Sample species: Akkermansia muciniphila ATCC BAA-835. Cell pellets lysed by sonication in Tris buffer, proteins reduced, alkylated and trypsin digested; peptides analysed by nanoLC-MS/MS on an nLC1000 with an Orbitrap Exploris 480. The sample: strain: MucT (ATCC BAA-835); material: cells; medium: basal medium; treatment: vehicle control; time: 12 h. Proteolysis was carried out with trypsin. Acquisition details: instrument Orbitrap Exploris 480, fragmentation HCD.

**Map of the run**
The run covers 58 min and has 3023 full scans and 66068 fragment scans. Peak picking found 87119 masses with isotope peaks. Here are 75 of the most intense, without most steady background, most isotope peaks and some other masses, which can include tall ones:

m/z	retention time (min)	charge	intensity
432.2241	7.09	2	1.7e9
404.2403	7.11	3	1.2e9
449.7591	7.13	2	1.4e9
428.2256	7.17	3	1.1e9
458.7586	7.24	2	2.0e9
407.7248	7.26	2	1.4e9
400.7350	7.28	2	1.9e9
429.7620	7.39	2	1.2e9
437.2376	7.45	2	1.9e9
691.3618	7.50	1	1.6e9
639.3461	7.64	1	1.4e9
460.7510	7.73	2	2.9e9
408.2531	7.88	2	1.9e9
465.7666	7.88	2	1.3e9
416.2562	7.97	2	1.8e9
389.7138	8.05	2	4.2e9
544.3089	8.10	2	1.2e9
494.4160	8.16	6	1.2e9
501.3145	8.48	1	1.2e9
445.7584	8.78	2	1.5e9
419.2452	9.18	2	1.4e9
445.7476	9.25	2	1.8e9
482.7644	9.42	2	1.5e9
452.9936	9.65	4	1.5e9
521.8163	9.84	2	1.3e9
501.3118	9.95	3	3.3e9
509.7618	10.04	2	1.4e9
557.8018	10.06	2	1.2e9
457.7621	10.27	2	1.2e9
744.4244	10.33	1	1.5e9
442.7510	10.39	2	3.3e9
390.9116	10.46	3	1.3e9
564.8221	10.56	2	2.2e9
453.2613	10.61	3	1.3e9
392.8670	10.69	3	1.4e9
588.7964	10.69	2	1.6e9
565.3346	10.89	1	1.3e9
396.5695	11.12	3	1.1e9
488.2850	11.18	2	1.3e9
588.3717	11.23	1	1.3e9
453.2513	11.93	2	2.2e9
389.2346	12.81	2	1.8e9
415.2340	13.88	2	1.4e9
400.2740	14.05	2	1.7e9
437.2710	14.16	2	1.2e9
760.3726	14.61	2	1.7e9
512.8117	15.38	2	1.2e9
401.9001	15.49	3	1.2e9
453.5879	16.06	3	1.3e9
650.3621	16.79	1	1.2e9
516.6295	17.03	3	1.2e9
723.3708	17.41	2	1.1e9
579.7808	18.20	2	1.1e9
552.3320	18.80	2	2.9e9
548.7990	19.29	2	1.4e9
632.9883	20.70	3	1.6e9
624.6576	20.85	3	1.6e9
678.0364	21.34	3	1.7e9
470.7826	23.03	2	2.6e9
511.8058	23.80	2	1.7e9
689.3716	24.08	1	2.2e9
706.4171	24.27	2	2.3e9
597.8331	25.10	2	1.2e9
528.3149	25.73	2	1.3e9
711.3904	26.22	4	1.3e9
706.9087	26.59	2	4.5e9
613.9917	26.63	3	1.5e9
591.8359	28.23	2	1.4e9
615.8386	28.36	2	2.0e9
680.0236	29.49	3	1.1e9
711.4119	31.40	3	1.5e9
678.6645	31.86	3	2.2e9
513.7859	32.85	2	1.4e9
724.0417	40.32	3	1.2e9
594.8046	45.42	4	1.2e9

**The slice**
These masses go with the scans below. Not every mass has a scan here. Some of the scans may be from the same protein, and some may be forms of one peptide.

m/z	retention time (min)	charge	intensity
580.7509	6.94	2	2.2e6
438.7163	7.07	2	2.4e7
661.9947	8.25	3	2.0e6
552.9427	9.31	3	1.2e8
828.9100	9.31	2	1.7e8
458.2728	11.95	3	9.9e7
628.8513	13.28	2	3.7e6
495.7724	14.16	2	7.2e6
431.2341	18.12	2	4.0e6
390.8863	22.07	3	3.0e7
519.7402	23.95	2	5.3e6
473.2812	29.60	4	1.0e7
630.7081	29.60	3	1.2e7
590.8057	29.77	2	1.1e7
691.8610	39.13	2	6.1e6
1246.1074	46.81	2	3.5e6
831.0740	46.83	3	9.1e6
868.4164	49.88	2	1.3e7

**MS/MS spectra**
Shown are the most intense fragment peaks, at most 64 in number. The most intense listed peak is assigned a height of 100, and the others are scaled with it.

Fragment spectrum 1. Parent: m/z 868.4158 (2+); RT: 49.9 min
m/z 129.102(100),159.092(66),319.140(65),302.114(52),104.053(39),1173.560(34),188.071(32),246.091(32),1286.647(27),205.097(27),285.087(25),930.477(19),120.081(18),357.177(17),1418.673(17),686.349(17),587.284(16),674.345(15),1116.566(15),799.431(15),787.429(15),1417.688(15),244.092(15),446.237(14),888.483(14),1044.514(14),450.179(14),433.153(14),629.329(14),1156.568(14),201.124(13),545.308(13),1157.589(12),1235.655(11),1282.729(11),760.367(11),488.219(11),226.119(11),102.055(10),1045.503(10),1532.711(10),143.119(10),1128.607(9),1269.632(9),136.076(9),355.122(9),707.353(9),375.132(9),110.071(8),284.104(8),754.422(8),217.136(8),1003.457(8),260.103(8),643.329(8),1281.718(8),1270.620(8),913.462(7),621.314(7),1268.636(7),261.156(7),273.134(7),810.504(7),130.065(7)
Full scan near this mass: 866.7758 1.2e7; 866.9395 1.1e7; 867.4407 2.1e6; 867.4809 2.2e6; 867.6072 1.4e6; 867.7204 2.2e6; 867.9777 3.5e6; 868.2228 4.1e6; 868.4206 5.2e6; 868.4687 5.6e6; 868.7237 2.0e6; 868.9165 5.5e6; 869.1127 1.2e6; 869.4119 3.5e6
Ion assignments:
ion	m/z
y1	205.10
y2	319.14
y3	450.18
b7	686.35
b8	799.43
b9	930.48
b10	1044.51
b11	1173.56
b11^2	587.28
b12	1286.65
b13	1417.69
y2-NH3	302.11
y3-NH3	433.15
b12-H2O	1268.64
b12-NH3	1269.63
a2	143.12
int NE	244.09
int MN	246.09
int NEL	357.18
int MNE	375.13
int LMNE	488.22
E immonium	102.06
M immonium	104.05
W immonium	159.09
Proposed sequence: GLKTGNDLMNELMNW, 99%
Protein: AsmA-like C-terminal domain-containing protein (Amuc_1323, B2UKM4)

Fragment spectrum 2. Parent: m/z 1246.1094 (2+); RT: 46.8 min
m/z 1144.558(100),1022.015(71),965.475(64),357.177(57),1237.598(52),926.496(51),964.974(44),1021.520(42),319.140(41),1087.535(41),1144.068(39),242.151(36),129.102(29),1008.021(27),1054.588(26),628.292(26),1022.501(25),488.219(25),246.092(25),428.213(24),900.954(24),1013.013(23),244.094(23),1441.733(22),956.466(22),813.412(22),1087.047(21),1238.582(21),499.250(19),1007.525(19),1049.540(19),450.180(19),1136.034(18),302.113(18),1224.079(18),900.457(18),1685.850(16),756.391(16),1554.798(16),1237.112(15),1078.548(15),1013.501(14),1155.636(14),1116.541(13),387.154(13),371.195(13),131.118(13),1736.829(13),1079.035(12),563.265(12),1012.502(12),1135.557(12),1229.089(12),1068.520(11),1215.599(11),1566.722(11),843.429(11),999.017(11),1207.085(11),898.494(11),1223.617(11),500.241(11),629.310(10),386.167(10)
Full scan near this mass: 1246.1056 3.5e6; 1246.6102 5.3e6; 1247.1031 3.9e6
Compared with scan 1, the neutral mass is about 755.39 Da heavier. The peaks in common include scan 1's y2 and y3. Moved by the same mass, divided by the ion's charge: scan 1's b7 to 1441.73 (b14 here), b8 to 1554.80 (b15 here), b9 to 1685.85 (b16 here), b11^2 to 964.97 (b18^2 here).
Ion assignments:
ion	m/z
y2	319.14
y3	450.18
y4	563.27
b2	242.15
b3	357.18
b4	428.21
b5	499.25
b6	628.29
b7	756.39
b8	813.41
b9	926.50
b10	1054.59
b11	1155.64
b14	1441.73
b15	1554.80
b16	1685.85
b16^2	843.43
b17^2	900.46
b18^2	964.97
b19^2	1021.52
b20^2	1087.05
b21^2	1144.07
y2-NH3	302.11
b18-NH3^2	956.47
b19-H2O^2	1012.50
b19-NH3^2	1013.01
b21-NH3^2	1135.56
a9	898.49
prec-H2O^2	1237.11
prec-NH3^2	1237.60
int QD	244.09
int MN	246.09
int QDAA	386.17
int DAAE	387.15
int LMNE	488.22
b17^2 isotope	900.95
b18^2 isotope	965.48
b19^2 isotope	1022.02
Proposed sequence: LQDAAEKGLKTGNDLMNELMNW, 99%
Protein: AsmA-like C-terminal domain-containing protein (Amuc_1323, B2UKM4)

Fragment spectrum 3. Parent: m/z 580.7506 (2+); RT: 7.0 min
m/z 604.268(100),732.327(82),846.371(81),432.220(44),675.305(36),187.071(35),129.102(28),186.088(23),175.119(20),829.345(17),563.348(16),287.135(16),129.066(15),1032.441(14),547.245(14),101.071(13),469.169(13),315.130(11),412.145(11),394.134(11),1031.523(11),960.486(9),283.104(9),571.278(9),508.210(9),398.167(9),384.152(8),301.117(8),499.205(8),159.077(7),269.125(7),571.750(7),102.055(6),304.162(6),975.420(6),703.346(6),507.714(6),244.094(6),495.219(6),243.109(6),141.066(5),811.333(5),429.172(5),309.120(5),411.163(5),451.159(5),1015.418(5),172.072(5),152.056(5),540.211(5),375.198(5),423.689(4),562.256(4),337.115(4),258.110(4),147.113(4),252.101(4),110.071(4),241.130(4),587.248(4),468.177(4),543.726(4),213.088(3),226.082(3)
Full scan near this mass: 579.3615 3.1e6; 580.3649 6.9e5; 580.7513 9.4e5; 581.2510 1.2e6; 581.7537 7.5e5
Ion assignments:
ion	m/z
y1	175.12
y2	304.16
y3	375.20
y4	432.22
y5	547.25
y6	604.27
y7	675.31
y8	732.33
y9	846.37
y9^2	423.69
y10	975.42
y11	1032.44
b2	129.07
b3	186.09
b4	315.13
b5	429.17
y2-NH3	287.14
y6-NH3	587.25
y9-NH3	829.35
y11-H2O^2	507.71
y11-NH3^2	508.21
y12-NH3^2	543.73
b5-H2O	411.16
b5-NH3	412.15
b6-NH3	469.17
b7-NH3	540.21
a2	101.07
prec-H2O^2	571.75
int GE-CO	159.08
int NG	172.07
int GE	187.07
int EN-H2O	226.08
int NGA	243.11
int EN	244.09
int AGE	258.11
int GEN-H2O	283.10
int GEN	301.12
E immonium	102.06
Proposed sequence: GAGENGAGDGAER, 99%
Protein: AsmA-like C-terminal domain-containing protein (Amuc_1323, B2UKM4)

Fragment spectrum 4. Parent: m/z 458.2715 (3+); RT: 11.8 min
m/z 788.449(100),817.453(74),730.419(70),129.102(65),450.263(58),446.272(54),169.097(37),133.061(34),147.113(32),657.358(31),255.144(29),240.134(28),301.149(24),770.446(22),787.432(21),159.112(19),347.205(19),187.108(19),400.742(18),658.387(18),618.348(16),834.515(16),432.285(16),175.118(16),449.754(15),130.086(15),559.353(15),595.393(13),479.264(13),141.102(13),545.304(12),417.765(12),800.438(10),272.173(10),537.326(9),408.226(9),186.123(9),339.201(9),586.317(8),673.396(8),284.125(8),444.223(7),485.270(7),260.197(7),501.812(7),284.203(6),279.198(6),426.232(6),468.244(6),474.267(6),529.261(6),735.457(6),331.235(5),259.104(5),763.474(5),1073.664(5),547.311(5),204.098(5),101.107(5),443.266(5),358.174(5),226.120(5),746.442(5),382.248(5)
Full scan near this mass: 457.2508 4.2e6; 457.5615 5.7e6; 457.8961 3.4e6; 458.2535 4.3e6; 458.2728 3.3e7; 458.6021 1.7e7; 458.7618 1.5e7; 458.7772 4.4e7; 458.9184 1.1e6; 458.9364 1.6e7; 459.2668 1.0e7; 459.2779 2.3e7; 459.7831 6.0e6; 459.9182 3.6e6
Ion assignments:
ion	m/z
y1	175.12
y2	272.17
y3^2	186.12
y7	763.47
y7^2	382.25
b4	339.20
y2-NH3	255.14
y7-NH3	746.44
Proposed sequence: IPAGDGVPVPVVPR, 60%
Protein: a variant or close relative of AsmA-like C-terminal domain-containing protein (Amuc_1323, B2UKM4), if the peptide is right
Likely interfering peptide: VSGNIVATR, charge 2, m/z 458.76; its peaks: b2 187.11, y3 347.21, b4 358.17, y4 446.27, y5 559.35, y6 673.40, y7 730.42, y8 817.45

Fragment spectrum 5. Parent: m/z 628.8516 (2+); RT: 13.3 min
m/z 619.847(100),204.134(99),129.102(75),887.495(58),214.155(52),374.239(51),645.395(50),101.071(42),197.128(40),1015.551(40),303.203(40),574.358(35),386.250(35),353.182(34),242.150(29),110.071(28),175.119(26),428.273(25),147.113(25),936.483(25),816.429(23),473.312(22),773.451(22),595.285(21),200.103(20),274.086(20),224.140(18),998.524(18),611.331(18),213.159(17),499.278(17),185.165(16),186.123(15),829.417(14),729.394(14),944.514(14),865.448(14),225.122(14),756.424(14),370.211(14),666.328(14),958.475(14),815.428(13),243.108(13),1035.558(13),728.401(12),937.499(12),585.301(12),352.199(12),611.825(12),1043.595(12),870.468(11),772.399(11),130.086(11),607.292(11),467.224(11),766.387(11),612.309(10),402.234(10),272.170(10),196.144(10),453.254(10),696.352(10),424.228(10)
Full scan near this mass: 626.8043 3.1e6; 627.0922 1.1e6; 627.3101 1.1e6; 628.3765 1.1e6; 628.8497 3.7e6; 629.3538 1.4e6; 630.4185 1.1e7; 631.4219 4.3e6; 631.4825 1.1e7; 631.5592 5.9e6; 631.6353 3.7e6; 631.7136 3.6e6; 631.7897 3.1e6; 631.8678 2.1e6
Ion assignments:
ion	m/z
y1	147.11
y2	204.13
y3	303.20
y4	374.24
y5	473.31
y6	574.36
y7	645.40
y8	773.45
y9	887.50
y10	1015.55
b2	242.15
b3	370.21
b5	612.31
y1-H2O	129.10
y1-NH3	130.09
y2-H2O	186.12
y8-NH3	756.42
y9-NH3	870.47
y10-NH3	998.52
y10-H2O^2	499.28
b2-H2O	224.14
b2-NH3	225.12
b3-H2O	352.20
b3-NH3	353.18
b4-NH3	467.22
b5-NH3	595.29
b6-NH3	666.33
b7-H2O	766.39
b8-H2O	865.45
b9-H2O	936.48
b10-H2O	1035.56
a1	101.07
a2	214.16
prec-H2O^2	619.85
int QA	200.10
int QN	243.11
Proposed sequence: QLQNQATVAVGK, 99%
Protein: Type III restriction protein res subunit (Amuc_1677, B2UM51)

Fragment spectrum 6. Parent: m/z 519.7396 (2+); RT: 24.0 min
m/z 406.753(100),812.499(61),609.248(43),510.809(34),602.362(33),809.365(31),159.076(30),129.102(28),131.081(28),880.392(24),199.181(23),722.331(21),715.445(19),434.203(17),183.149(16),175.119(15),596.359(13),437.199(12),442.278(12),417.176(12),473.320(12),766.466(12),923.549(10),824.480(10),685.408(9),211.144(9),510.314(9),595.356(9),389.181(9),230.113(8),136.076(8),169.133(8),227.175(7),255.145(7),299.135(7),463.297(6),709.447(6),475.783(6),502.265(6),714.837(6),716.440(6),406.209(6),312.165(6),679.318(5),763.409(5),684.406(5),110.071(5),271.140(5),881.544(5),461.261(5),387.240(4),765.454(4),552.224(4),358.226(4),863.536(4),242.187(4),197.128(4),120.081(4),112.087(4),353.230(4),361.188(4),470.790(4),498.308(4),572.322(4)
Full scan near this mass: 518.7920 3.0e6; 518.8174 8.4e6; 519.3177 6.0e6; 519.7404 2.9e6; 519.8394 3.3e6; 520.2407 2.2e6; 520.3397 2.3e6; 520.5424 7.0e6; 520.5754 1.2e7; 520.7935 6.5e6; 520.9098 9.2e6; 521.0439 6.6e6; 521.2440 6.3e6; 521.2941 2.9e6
Ion assignments:
ion	m/z
y1	175.12
y3	437.20
y4	552.22
y5	609.25
y6	722.33
y7	809.37
b2	159.08
b3	230.11
b4-H2O	299.14
a2	131.08
R-NH3 immonium	112.09
Proposed sequence: SAASLGDMMR, 99%
Protein: Uncharacterized protein (Amuc_1570, B2ULK4)

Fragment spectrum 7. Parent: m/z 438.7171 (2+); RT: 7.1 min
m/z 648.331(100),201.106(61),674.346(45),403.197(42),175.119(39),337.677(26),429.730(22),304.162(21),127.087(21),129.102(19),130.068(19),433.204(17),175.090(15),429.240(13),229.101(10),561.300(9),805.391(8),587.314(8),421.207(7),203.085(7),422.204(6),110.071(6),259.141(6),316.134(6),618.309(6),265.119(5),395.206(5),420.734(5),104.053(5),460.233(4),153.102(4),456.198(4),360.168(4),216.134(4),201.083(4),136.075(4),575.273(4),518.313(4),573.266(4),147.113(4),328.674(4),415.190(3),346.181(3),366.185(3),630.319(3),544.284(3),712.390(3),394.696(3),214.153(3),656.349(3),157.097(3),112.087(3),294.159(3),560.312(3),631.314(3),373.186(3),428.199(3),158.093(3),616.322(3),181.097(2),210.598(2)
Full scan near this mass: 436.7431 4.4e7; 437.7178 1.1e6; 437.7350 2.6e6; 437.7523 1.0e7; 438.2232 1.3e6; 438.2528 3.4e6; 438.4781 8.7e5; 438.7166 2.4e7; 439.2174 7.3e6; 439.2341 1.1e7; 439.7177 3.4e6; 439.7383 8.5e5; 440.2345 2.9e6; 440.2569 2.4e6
Ion assignments:
ion	m/z
y1	175.12
y2	304.16
y3	433.20
b3	373.19
b5	573.27
y1-NH3	158.09
y3-H2O	415.19
R-NH3 immonium	112.09
Proposed sequence: FPQAEER, 40%
Protein: Type III restriction protein res subunit (Amuc_1677, B2UM51), if the peptide is right

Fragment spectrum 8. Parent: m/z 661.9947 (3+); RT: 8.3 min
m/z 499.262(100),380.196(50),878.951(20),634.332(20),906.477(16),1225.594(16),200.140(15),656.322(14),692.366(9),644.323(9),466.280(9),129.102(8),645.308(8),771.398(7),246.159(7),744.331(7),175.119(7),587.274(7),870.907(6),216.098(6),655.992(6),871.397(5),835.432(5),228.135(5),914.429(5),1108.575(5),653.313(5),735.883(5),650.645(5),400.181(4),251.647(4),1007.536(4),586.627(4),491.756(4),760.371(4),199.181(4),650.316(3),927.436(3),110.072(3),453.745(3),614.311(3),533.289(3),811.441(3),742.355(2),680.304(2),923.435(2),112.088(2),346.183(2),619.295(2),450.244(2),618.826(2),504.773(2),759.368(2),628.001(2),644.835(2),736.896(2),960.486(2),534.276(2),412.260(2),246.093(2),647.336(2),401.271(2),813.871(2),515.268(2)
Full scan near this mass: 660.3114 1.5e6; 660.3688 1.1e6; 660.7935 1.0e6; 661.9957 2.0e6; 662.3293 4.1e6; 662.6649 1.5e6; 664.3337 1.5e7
Ion assignments:
ion	m/z
y1	175.12
y3	346.18
y4^2	251.65
y7^2	380.20
y12^2	587.27
y14^2	680.30
y16^2	744.33
b8	811.44
b10^2	491.76
b13	1225.59
y7-NH3	742.36
y17-NH3^2	813.87
y19-NH3^2	927.44
a2	199.18
prec-H2O^3	655.99
prec-NH3^3	656.32
R-NH3 immonium	112.09
Proposed sequence: LLNRGAGENGAGDGAERNGR, 90%
Protein: AsmA-like C-terminal domain-containing protein (Amuc_1323, B2UKM4)

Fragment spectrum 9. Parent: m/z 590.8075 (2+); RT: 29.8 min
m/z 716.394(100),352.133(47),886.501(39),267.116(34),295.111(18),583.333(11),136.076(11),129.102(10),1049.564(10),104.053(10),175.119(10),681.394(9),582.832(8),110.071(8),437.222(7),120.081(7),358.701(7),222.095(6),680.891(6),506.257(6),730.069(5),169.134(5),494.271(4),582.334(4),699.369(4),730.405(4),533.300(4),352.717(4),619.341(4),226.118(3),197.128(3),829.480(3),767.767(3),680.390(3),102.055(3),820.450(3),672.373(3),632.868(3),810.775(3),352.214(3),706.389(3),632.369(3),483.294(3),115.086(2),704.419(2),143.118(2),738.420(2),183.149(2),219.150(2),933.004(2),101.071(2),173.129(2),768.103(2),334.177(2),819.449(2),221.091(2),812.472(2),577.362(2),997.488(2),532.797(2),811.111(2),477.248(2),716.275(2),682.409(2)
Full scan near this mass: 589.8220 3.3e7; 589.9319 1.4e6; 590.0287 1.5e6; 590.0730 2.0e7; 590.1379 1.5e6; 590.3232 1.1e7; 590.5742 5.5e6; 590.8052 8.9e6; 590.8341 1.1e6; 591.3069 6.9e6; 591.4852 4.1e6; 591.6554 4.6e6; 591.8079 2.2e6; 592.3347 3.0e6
Ion assignments:
ion	m/z
y1	175.12
y4	506.26
y5	619.34
y6	716.39
y6^2	358.70
y7	829.48
y8	886.50
y9	1049.56
b2	295.11
b3	352.13
y6-NH3	699.37
a2	267.12
int YG	221.09
int YGL	334.18
E immonium	102.06
M immonium	104.05
Y immonium	136.08
Proposed sequence: MYGLPITTER, 99%
Protein: DUF4391 domain-containing protein (Amuc_1520, B2ULF4)

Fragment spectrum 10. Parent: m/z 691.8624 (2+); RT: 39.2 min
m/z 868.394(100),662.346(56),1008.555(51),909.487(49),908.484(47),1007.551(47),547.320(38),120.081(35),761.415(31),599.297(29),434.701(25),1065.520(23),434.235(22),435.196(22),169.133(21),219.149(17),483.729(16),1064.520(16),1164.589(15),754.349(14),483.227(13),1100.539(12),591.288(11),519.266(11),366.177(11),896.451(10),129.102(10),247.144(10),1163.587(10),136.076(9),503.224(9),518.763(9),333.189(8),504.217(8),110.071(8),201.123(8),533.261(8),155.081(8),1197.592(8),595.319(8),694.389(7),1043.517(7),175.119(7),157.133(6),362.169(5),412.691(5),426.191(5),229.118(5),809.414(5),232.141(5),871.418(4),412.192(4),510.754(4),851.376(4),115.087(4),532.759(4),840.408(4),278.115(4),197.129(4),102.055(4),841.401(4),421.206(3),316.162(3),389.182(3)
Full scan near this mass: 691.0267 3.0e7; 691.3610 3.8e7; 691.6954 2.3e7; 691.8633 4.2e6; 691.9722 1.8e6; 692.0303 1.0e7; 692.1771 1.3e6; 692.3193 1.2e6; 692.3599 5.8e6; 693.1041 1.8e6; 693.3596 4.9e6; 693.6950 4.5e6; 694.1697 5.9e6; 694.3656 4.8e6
Ion assignments:
ion	m/z
y1	175.12
y5	595.32
y6	694.39
y7	809.41
y8	896.45
y9	1043.52
y10	1100.54
y11	1197.59
y11^2	599.30
a2	157.13
F immonium	120.08
Proposed sequence: ALPGFSDVFSVSR picked at isotope +1, 90%
Protein: AsmA-like C-terminal domain-containing protein (Amuc_1323, B2UKM4)

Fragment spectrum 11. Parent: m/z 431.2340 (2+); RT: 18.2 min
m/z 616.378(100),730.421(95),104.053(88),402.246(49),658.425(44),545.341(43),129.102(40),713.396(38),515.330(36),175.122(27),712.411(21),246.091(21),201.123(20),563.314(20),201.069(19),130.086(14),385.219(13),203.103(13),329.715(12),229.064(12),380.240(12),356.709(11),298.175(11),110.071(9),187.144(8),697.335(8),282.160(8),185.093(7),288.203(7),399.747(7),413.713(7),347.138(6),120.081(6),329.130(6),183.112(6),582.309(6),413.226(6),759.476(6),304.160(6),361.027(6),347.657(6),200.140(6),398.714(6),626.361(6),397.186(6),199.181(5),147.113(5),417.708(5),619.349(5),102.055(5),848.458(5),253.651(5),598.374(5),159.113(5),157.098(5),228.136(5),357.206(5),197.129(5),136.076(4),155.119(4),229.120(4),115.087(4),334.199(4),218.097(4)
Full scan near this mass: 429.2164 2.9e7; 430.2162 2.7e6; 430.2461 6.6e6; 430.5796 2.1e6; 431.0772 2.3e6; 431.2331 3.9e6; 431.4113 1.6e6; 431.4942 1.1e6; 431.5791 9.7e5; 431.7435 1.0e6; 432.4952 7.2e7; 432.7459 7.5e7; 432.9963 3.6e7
Ion assignments:
ion	m/z
y2	288.20
y3	402.25
y4	515.33
y5	616.38
y6	730.42
b2	246.09
b3	347.14
y3-NH3	385.22
y6-H2O	712.41
y6-NH3	713.40
y6-H2O^2	356.71
b2-NH3	229.06
b3-H2O	329.13
a2	218.10
int IN-CO	200.14
int IN	228.14
M immonium	104.05
Proposed sequence: MNTINIR, 99%
Protein: Type III restriction protein res subunit (Amuc_1677, B2UM51)

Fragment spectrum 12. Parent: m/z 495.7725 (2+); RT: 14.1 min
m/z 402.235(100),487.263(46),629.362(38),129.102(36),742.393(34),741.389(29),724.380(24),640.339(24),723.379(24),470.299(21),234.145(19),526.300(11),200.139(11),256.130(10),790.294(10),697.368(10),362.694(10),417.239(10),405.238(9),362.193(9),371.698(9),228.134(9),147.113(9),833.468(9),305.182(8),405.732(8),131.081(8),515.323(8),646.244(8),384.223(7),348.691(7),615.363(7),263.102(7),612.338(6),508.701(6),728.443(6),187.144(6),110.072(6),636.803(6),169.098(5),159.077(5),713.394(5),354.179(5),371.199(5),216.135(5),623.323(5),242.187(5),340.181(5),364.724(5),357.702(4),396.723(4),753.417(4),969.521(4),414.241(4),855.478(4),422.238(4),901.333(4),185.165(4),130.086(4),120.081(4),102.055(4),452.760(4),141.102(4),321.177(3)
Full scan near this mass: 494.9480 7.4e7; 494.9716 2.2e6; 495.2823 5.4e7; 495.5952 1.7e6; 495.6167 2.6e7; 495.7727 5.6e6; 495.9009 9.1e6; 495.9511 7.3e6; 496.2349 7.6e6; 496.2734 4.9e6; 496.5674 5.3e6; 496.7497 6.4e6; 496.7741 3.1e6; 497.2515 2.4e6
Ion assignments:
ion	m/z
y4	487.26
y5	615.36
y6	728.44
y6^2	364.72
y7^2	422.24
b2	263.10
F immonium	120.08
Proposed sequence: FDLKPSQR, 90%
Protein: DUF4391 domain-containing protein (Amuc_1520, B2ULF4)

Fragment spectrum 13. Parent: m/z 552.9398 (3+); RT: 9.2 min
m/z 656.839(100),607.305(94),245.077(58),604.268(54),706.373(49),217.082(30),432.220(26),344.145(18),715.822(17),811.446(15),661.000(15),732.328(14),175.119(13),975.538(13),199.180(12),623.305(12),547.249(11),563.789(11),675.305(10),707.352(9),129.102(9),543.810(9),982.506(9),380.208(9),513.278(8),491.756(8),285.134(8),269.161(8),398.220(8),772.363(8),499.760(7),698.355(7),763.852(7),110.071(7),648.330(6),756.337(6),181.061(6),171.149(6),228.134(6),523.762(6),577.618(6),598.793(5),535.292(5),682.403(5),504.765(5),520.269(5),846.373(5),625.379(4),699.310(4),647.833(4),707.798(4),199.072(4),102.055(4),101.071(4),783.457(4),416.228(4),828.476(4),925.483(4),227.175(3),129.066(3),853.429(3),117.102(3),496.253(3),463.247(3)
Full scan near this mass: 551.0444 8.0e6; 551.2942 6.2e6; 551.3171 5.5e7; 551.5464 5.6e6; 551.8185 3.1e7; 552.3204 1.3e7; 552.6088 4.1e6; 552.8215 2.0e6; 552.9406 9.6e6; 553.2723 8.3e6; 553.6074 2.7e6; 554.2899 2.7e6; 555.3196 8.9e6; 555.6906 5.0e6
Relative to scan 8, the neutral mass is about 327.16 Da lighter. The peaks in common include that scan's b8, b10^2 and y1.
Ion assignments:
ion	m/z
y1	175.12
y4	432.22
y5	547.25
y6	604.27
y7	675.31
y8	732.33
y9	846.37
y15^2	715.82
y16^2	772.36
b2	227.18
b6	625.38
b7	682.40
b8	811.45
b9	925.48
b9^2	463.25
b10	982.51
b10^2	491.76
y16-NH3^2	763.85
b5-NH3^2	269.16
a2	199.18
E immonium	102.06
Proposed sequence: LLNRGAGENGAGDGAER, 99%
Protein: AsmA-like C-terminal domain-containing protein (Amuc_1323, B2UKM4)

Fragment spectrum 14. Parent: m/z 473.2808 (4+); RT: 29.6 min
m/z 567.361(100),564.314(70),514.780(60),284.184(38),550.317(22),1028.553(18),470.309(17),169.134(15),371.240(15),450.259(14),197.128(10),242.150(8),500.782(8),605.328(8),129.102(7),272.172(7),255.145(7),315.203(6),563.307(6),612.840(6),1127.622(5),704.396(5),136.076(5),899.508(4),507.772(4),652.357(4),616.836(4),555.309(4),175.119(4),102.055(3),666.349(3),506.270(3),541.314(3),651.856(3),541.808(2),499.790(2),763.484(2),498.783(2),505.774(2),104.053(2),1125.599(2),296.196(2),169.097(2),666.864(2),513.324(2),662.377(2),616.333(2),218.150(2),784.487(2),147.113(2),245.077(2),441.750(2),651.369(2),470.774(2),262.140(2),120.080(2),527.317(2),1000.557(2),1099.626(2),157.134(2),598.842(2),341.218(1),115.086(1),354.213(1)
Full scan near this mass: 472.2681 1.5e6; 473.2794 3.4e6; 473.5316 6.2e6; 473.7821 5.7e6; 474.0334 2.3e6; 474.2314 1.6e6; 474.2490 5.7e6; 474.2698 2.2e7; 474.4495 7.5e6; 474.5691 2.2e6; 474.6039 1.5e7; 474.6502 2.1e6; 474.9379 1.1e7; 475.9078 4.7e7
Ion assignments:
ion	m/z
y1	175.12
y2	272.17
y3	371.24
y4	470.31
y5	567.36
y5^2	284.18
y7	763.48
b7	784.49
b8	899.51
b8^2	450.26
b9	1028.55
b9^2	514.78
b10	1127.62
b10^2	564.31
b11^2	612.84
b12^2	662.38
y2-NH3	255.15
y3-NH3	354.21
y12-NH3^2	616.33
b8-NH3^2	441.75
b9-H2O^2	505.77
b9-NH3^2	506.27
b10-H2O^2	555.31
a9	1000.56
a10	1099.63
int PA	169.10
int VP-CO	169.13
int VP	197.13
int DE	245.08
int VPV	296.20
E immonium	102.06
F immonium	120.08
Proposed sequence: KFRIPAADEVPVPVVPR, 99%
Protein: AsmA-like C-terminal domain-containing protein (Amuc_1323, B2UKM4)

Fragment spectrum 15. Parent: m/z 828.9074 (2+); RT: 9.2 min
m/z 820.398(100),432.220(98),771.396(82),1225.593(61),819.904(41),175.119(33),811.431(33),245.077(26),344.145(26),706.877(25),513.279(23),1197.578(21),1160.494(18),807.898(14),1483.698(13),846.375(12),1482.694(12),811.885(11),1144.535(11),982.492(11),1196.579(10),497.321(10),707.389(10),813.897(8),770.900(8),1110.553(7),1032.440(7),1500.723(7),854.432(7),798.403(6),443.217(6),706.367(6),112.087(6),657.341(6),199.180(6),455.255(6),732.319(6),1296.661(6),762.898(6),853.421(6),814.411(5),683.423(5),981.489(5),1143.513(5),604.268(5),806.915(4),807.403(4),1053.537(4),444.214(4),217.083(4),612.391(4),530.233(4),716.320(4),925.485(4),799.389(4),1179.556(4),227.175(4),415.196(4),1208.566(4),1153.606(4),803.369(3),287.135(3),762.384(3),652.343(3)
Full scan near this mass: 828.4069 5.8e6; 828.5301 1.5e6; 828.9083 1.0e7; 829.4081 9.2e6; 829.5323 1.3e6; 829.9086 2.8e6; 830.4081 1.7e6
The same neutral mass as scan 13, at another charge and at about the same time. Recurring here: scan 13's b8, b9, b10, y1, y4, y6, y8 and y9.
Ion assignments:
ion	m/z
y1	175.12
y4	432.22
y6	604.27
y8	732.32
y9	846.38
y11	1032.44
y13	1160.49
b2	227.18
b4	497.32
b8	811.43
b9	925.49
b10	982.49
b11	1053.54
b12	1110.55
b13	1225.59
b16	1482.69
y2-NH3	287.14
y4-NH3	415.20
b13-NH3	1208.57
a2	199.18
prec-H2O^2	819.90
prec-NH3^2	820.40
R-NH3 immonium	112.09
b16 isotope	1483.70
Proposed sequence: LLNRGAGENGAGDGAER, 99%
Protein: AsmA-like C-terminal domain-containing protein (Amuc_1323, B2UKM4)

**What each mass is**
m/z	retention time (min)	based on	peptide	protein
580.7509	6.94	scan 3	GAGENGAGDGAER	AsmA-like C-terminal domain-containing protein (B2UKM4)
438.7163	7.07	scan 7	FPQAEER (only a guess)	Type III restriction protein res subunit (B2UM51), if the peptide is right
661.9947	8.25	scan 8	LLNRGAGENGAGDGAERNGR	AsmA-like C-terminal domain-containing protein (B2UKM4)
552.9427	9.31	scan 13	LLNRGAGENGAGDGAER	AsmA-like C-terminal domain-containing protein (B2UKM4)
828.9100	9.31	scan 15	LLNRGAGENGAGDGAER	AsmA-like C-terminal domain-containing protein (B2UKM4)
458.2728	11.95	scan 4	IPAGDGVPVPVVPR (uncertain)	a variant or close relative of AsmA-like C-terminal domain-containing protein (B2UKM4), if the peptide is right
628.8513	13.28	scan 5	QLQNQATVAVGK	Type III restriction protein res subunit (B2UM51)
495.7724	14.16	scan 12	FDLKPSQR	DUF4391 domain-containing protein (B2ULF4)
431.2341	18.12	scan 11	MNTINIR	Type III restriction protein res subunit (B2UM51)
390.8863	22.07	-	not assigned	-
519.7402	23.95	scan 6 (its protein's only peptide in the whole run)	SAASLGDMMR	Uncharacterized protein (B2ULK4) (rests on one peptide)
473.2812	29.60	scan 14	KFRIPAADEVPVPVVPR	AsmA-like C-terminal domain-containing protein (B2UKM4)
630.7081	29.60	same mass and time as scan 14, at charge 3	KFRIPAADEVPVPVVPR	AsmA-like C-terminal domain-containing protein (B2UKM4)
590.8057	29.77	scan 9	MYGLPITTER	DUF4391 domain-containing protein (B2ULF4)
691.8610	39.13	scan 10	ALPGFSDVFSVSR picked at isotope +1	AsmA-like C-terminal domain-containing protein (B2UKM4)
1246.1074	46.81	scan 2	LQDAAEKGLKTGNDLMNELMNW	AsmA-like C-terminal domain-containing protein (B2UKM4)
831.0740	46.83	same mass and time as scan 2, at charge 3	LQDAAEKGLKTGNDLMNELMNW	AsmA-like C-terminal domain-containing protein (B2UKM4)
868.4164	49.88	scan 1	GLKTGNDLMNELMNW	AsmA-like C-terminal domain-containing protein (B2UKM4)

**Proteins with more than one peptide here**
- Scans 1, 2, 3, 8, 10, 13, 14 and 15: 7 peptides of AsmA-like C-terminal domain-containing protein (Amuc_1323, B2UKM4). These scans cover residues 394-406 and 461-519 of its 519 residues. Scan 4 may belong here too.
- Scans 5 and 11: 2 peptides of Type III restriction protein res subunit (Amuc_1677, B2UM51). These scans cover residues 1-7 and 768-779 of its 1110 residues. Scan 7 may belong here too.
- Scans 9 and 12: 2 peptides of DUF4391 domain-containing protein (Amuc_1520, B2ULF4). These scans cover residues 1-10 and 23-30 of its 200 residues.